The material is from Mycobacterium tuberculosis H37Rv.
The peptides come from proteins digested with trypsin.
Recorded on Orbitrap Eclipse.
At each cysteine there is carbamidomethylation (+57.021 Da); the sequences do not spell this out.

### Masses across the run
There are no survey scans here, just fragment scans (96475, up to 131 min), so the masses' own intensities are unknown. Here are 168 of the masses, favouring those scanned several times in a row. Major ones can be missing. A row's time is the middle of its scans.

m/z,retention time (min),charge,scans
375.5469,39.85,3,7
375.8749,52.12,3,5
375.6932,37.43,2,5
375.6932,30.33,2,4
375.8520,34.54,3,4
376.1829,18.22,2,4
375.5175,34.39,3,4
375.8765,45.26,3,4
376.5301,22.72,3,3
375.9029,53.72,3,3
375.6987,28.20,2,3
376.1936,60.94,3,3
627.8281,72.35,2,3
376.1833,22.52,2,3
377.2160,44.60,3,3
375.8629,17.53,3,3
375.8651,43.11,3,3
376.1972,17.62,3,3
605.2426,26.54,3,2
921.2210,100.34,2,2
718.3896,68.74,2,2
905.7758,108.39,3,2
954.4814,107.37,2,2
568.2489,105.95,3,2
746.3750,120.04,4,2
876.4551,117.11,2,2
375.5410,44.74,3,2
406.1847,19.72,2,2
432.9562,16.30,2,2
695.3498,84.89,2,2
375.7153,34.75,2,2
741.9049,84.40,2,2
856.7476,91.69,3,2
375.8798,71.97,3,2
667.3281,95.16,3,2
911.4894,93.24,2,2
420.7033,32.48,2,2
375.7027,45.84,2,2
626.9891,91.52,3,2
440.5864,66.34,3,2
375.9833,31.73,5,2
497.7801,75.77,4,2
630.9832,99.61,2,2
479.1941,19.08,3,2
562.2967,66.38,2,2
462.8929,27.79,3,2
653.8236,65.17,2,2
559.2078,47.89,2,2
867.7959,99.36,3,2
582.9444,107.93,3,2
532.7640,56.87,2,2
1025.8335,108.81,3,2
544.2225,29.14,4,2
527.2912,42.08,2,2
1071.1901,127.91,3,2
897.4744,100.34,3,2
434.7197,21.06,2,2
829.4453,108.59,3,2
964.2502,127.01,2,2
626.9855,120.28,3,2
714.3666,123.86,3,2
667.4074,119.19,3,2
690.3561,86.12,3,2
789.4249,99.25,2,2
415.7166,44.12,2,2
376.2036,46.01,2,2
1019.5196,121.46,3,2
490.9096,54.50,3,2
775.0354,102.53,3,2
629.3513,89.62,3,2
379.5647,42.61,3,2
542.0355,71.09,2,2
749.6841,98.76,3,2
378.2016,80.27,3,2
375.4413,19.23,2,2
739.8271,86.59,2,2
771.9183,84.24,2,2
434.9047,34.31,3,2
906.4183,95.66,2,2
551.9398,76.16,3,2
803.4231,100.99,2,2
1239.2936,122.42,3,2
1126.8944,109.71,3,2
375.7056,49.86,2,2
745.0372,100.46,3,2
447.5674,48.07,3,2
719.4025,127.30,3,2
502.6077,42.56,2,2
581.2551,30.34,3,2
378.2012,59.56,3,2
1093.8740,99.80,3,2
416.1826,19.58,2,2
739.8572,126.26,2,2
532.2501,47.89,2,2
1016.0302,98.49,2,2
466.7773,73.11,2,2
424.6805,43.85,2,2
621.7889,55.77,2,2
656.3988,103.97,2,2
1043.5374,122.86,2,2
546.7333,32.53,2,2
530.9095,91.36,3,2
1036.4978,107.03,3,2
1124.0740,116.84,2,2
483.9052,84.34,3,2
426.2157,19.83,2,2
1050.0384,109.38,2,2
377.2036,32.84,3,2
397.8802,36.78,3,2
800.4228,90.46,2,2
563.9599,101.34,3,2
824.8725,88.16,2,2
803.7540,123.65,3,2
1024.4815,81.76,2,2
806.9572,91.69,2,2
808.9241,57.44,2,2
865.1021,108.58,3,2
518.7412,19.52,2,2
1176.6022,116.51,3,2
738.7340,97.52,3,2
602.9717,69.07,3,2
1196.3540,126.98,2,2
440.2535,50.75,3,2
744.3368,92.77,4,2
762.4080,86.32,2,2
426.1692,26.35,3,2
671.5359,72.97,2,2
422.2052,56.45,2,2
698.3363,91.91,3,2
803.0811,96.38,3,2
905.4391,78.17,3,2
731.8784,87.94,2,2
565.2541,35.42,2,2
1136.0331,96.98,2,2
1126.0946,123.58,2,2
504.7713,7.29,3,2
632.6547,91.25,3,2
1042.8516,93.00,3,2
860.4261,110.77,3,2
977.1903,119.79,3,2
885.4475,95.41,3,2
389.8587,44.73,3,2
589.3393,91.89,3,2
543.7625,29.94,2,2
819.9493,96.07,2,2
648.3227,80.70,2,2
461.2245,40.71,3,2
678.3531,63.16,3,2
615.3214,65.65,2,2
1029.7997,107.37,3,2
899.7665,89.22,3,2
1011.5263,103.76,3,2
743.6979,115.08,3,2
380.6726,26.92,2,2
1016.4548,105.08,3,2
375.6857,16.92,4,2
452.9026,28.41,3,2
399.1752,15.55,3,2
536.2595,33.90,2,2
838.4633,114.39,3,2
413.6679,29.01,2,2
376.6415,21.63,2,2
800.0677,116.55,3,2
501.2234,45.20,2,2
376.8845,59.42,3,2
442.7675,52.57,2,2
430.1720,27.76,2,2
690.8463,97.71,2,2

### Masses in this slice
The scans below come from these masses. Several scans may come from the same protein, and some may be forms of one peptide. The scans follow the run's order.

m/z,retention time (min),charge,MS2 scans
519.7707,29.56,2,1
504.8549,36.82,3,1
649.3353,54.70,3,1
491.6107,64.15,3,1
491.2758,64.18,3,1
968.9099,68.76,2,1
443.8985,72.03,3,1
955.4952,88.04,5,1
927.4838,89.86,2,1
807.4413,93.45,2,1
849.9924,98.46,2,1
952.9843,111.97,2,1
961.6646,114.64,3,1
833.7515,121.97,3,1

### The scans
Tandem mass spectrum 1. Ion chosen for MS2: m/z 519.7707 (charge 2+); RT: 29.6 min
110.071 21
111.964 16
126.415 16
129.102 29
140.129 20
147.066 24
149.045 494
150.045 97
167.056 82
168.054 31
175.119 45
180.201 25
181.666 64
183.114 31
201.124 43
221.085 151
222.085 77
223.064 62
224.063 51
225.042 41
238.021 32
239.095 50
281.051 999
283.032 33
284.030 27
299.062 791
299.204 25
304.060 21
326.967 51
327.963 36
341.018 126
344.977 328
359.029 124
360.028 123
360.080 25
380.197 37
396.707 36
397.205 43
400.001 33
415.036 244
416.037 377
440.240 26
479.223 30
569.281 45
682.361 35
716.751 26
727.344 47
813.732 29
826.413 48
Assignments:
y1	175.119
y4	440.240
y5	569.281
y6	682.361
y7-H2O^2	396.707
y7-NH3^2	397.205
a2	201.124
imm. H	110.071
Sequence: EVQLEHAGR
Estimated confidence: 65%
Lower-ranked matches: another sequence or form (35%)

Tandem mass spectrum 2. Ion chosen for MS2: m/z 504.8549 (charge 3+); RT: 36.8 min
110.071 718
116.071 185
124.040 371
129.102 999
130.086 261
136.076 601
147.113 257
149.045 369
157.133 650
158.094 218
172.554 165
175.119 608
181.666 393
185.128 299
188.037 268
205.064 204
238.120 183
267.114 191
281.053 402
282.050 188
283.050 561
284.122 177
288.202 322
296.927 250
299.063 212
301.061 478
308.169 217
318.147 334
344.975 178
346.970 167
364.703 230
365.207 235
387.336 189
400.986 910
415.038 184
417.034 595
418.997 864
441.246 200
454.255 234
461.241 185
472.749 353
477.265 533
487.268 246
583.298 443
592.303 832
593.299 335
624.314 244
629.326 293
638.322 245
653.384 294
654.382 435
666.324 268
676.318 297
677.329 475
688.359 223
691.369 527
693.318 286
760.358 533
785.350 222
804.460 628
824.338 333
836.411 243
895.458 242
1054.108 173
Assignments: none made
Sequence: no reliable match

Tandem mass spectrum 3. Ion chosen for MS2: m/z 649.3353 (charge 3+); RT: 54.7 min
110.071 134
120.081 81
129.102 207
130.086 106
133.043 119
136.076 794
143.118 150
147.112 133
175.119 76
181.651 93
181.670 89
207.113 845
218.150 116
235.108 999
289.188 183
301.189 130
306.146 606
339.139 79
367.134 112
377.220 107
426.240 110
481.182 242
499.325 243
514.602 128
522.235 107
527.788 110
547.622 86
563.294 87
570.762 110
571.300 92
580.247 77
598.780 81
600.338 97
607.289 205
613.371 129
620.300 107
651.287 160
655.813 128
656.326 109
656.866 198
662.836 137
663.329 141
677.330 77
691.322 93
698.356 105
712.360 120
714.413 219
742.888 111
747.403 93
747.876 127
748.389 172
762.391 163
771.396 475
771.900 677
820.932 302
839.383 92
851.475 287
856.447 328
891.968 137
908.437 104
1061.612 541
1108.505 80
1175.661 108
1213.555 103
Assignments:
y1	147.112
y2	218.150
y3	289.188
y5	499.325
y6	613.371
y7	714.413
y8	851.475
y8^2	426.240
y10	1061.612
y11	1175.661
y12^2	656.866
y14^2	742.888
y15^2	771.396
y16^2	820.932
y16^3	547.622
y17^2	856.447
y17^3	571.300
y18^2	891.968
b2	235.108
b3	306.146
y1-H2O	129.102
y1-NH3	130.086
y15-H2O^2	762.391
a2	207.113
internal DHN	367.134
internal PIHTN	563.294
imm. H	110.071
imm. Y	136.076
y15^2 13C	771.900
Sequence: YAAVGGDHNPIHTNPIAAK
Estimated confidence: 99%

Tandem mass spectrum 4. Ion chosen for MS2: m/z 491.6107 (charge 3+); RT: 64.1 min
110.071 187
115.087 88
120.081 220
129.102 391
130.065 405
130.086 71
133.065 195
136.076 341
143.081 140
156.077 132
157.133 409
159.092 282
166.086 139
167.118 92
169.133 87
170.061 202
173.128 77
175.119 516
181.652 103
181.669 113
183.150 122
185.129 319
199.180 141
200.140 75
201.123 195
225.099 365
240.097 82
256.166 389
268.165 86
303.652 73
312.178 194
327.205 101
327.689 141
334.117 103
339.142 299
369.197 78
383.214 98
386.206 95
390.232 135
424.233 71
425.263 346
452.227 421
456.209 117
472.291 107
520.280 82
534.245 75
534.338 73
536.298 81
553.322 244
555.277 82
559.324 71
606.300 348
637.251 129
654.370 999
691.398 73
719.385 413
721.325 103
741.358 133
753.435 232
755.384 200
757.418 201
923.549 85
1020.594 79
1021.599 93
Assignments:
y1	175.119
y2	312.178
y3	425.263
y4	553.322
y5	654.370
y5^2	327.689
y6	753.435
y8	923.549
y9	1020.594
b2	225.099
b3	339.142
b4	452.227
b6	606.300
b6^2	303.652
b7	719.385
y4-NH3	536.298
a4	424.233
internal VT-CO	173.128
internal VT	201.123
internal LPG	268.165
imm. H	110.071
y9 13C	1021.599
Sequence: SHNLPGLVTQLHR picked at isotope +1
Estimated confidence: 99%

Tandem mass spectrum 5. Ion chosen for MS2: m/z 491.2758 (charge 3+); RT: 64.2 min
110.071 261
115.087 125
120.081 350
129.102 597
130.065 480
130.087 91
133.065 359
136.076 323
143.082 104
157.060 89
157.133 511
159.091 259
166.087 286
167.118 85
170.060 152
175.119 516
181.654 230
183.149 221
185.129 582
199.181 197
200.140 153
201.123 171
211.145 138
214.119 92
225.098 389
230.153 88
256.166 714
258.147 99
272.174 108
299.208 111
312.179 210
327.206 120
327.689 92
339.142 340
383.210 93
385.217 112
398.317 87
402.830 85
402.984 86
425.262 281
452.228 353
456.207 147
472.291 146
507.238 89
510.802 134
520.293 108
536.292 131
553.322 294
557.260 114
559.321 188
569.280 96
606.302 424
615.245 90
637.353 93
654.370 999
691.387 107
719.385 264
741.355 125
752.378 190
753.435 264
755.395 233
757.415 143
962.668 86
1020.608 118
Assignments:
y1	175.119
y2	312.179
y3	425.262
y4	553.322
y5	654.370
y5^2	327.689
y6	753.435
y9	1020.608
y9^2	510.802
b2	225.098
b3	339.142
b4	452.228
b6	606.302
b7	719.385
y4-NH3	536.292
a7	691.387
imm. H	110.071
Sequence: SHNLPGLVTQLHR
Estimated confidence: 99%

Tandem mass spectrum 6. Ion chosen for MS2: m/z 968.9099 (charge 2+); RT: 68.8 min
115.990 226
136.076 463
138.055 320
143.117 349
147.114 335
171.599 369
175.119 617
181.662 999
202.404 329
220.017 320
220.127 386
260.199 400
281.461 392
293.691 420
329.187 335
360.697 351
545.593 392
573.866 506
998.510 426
Assignments: none made
Sequence: no reliable match

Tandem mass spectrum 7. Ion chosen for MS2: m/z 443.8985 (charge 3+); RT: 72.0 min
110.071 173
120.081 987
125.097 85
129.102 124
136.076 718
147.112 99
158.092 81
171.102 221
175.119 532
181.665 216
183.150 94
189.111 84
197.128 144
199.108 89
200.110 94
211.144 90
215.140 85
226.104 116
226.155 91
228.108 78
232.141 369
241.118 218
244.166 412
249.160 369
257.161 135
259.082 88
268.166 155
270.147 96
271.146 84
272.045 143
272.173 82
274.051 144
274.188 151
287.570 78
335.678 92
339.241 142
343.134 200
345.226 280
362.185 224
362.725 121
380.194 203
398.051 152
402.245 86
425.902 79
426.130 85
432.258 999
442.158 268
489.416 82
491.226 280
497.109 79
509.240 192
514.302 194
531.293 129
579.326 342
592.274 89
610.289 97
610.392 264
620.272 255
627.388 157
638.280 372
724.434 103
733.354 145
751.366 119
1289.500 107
Assignments:
y1	175.119
y2	274.188
y3	345.226
y4	432.258
y5	579.326
b3	380.194
b4	509.240
b5	638.280
b6	751.366
y1-NH3	158.092
y2-NH3	257.161
b3-H2O	362.185
b4-H2O	491.226
b5-H2O	620.272
b6-H2O	733.354
a2	215.140
a5	610.289
imm. H	110.071
imm. F	120.081
Sequence: ELHEELFSAVR
Estimated confidence: 99%

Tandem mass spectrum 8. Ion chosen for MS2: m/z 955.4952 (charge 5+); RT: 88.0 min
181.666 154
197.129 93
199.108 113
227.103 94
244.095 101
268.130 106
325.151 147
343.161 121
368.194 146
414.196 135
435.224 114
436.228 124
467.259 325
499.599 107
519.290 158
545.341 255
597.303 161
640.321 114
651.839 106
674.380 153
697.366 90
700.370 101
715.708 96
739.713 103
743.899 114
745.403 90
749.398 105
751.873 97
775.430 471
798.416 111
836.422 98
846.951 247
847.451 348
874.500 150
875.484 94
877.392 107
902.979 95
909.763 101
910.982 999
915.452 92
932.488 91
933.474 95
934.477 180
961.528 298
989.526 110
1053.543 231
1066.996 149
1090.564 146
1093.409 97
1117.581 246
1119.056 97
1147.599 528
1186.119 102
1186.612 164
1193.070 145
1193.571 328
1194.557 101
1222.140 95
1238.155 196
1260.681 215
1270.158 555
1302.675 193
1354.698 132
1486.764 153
Assignments: none made
Sequence: no reliable match

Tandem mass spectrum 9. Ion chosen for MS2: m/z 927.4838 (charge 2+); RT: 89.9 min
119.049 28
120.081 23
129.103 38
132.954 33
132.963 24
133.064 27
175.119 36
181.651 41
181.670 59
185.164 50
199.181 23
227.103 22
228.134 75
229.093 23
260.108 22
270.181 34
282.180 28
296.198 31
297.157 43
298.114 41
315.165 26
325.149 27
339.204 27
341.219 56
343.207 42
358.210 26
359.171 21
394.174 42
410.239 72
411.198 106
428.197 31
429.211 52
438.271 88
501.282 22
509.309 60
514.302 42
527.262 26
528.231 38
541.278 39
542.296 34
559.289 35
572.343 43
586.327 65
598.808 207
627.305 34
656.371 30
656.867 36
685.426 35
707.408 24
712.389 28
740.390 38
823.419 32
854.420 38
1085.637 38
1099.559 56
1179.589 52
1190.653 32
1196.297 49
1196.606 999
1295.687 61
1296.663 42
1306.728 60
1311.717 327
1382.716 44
Assignments:
y1	175.119
y3	343.207
y6	586.327
y10	1099.559
y11	1196.606
y11^2	598.808
y12	1295.687
y13	1382.716
b3	270.181
b4	341.219
b6	559.289
y11-NH3	1179.589
b6-H2O	541.278
a2	185.164
internal VGA	228.134
internal GAM	260.108
Sequence: LVGAMSVPPTWEGSVPAR
Estimated confidence: 99%

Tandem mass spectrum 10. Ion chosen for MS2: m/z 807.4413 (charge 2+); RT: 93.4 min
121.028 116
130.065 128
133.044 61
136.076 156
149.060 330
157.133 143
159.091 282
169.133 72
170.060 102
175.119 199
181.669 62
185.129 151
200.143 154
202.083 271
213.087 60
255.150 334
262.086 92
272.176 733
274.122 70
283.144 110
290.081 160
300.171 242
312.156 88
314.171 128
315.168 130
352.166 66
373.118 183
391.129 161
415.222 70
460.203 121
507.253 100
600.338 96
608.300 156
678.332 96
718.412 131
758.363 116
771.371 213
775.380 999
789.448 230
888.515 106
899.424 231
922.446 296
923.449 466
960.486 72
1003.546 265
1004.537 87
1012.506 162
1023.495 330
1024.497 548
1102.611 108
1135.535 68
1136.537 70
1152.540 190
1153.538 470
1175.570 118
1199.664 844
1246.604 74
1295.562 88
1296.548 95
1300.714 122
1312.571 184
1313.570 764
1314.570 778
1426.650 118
Assignments:
y1	175.119
y6	718.412
y7	789.448
y8	888.515
y9	1003.546
y10	1102.611
y11	1199.664
y11^2	600.338
y12	1300.714
b2	185.129
b3	314.171
b4	415.222
a2	157.133
Sequence: LAETPVDVATLESIR
Estimated confidence: 99%
Probably co-isolated: SNIVDDSLQTTAYLQYTSGSTR, 3+, precursor 807.39. Ions: b2 202.083, b3 315.168, y5 507.253, y6 608.300, y8 899.424, y9 1012.506, y10 1175.570, y11 1246.604

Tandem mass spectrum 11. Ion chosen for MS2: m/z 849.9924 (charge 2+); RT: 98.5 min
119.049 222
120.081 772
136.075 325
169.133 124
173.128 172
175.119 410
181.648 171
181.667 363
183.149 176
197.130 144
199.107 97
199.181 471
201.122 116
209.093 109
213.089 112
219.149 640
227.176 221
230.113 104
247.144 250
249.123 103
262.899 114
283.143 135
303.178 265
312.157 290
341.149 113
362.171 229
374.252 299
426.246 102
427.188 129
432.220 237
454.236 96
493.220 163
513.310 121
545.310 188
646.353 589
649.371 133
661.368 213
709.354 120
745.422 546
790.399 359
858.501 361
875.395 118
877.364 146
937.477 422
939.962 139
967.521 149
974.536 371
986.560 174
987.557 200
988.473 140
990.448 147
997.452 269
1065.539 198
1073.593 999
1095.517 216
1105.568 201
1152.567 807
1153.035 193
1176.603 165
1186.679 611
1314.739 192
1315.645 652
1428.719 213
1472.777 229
Assignments:
y1	175.119
y2	303.178
y3	432.220
y4	545.310
y5	646.353
y6	745.422
y7	858.501
y8	986.560
y9	1073.593
y10	1186.679
y11	1314.739
b2	227.176
b5	513.310
a2	199.181
y8 13C	987.557
Sequence: LIGTQLSQLVTIEQR
Estimated confidence: 99%

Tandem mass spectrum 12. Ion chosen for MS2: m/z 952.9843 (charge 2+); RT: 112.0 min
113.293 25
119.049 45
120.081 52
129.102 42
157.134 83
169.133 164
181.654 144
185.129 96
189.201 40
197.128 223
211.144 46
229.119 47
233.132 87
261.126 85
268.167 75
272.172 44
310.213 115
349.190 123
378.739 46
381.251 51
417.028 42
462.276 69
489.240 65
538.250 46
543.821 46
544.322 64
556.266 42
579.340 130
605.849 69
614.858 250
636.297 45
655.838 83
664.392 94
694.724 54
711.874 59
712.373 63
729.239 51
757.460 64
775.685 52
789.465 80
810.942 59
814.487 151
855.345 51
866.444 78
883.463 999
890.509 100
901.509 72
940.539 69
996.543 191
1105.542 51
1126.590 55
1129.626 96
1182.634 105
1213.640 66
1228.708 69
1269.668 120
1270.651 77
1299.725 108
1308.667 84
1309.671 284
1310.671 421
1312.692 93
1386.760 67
Assignments:
y8	883.463
y9	996.543
y10	1182.634
y11	1269.668
b2	261.126
b4	489.240
b5	636.297
y8-NH3	866.444
b2-CH4SO	197.128
b3-CH4SO	310.213
a2	233.132
imm. F	120.081
Sequence: M[+15.9949]ILDFSWLPPEINSAR
Estimated confidence: 90%
Probably co-isolated: TAPVHAVITPVAAVAASGIDLSGPVVIAMK, 3+, precursor 952.54. Ions: y3 349.190, y4 462.276, y7 757.460, b8 789.465, y8 814.487, b9 890.509, y11 1129.626, b13 1228.708, y14 1386.760

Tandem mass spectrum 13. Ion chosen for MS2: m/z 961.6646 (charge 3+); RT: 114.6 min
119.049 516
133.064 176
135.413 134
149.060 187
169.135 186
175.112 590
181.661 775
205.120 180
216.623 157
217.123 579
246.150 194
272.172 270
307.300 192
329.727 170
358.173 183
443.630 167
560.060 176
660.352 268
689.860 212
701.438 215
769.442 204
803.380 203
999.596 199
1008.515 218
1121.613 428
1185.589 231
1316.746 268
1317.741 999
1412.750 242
Assignments: none made
Sequence: unknown

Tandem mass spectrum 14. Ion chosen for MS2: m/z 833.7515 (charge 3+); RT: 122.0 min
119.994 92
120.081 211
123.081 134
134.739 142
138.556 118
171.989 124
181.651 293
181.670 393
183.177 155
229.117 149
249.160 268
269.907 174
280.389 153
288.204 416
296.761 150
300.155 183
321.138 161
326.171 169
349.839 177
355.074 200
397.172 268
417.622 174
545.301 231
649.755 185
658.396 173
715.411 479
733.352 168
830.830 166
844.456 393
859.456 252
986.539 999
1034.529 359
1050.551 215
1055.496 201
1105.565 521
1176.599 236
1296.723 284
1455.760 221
Assignments:
y2	288.204
y5	545.301
y6	658.396
y7	715.411
y8	844.456
y10	1105.565
y11	1176.599
y14^2	733.352
b11	1034.529
a2	249.160
internal EGL	300.155
imm. F	120.081
Sequence: IYAGAGSGPLFM[+15.9949]AAAAW[+3.9949]EGLAADLR
Estimated confidence: 40%
Lower-ranked matches: another sequence or form (60%)

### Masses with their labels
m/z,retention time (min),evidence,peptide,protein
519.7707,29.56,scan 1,EVQLEHAGR (uncertain),"Nitroreductase domain-containing protein (P95233), if the peptide is right"
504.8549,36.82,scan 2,unassigned,-
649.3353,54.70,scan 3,YAAVGGDHNPIHTNPIAAK,htdX
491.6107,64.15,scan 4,SHNLPGLVTQLHR picked at isotope +1,Rv0481c
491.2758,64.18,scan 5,SHNLPGLVTQLHR,Rv0481c
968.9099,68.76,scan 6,unassigned,-
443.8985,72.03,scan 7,ELHEELFSAVR,Nitroreductase domain-containing protein (P95233)
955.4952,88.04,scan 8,unassigned,-
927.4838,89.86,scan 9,LVGAMSVPPTWEGSVPAR,PPE38
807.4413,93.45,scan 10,LAETPVDVATLESIR,Rv0481c
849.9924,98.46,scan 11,LIGTQLSQLVTIEQR,Rv0481c
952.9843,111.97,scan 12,M[+15.9949]ILDFSWLPPEINSAR,PPE38
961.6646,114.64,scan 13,unassigned,-
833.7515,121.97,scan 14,IYAGAGSGPLFM[+15.9949]AAAAW[+3.9949]EGLAADLR (only a guess),"PPE38, if the peptide is right"

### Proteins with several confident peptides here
- Scans 4, 5, 10 and 11: 3 peptides of Uncharacterized protein Rv0481c (Rv0481c, P9WKV5). These scans cover residues 32-46, 67-79 and 150-164 of its 174 residues.
- Scans 9 and 12: 2 peptides of Uncharacterized PPE family protein PPE38 (PPE38, P9WHZ9). These scans cover residues 1-16 and 307-324 of its 391 residues. Scan 14 may belong here too.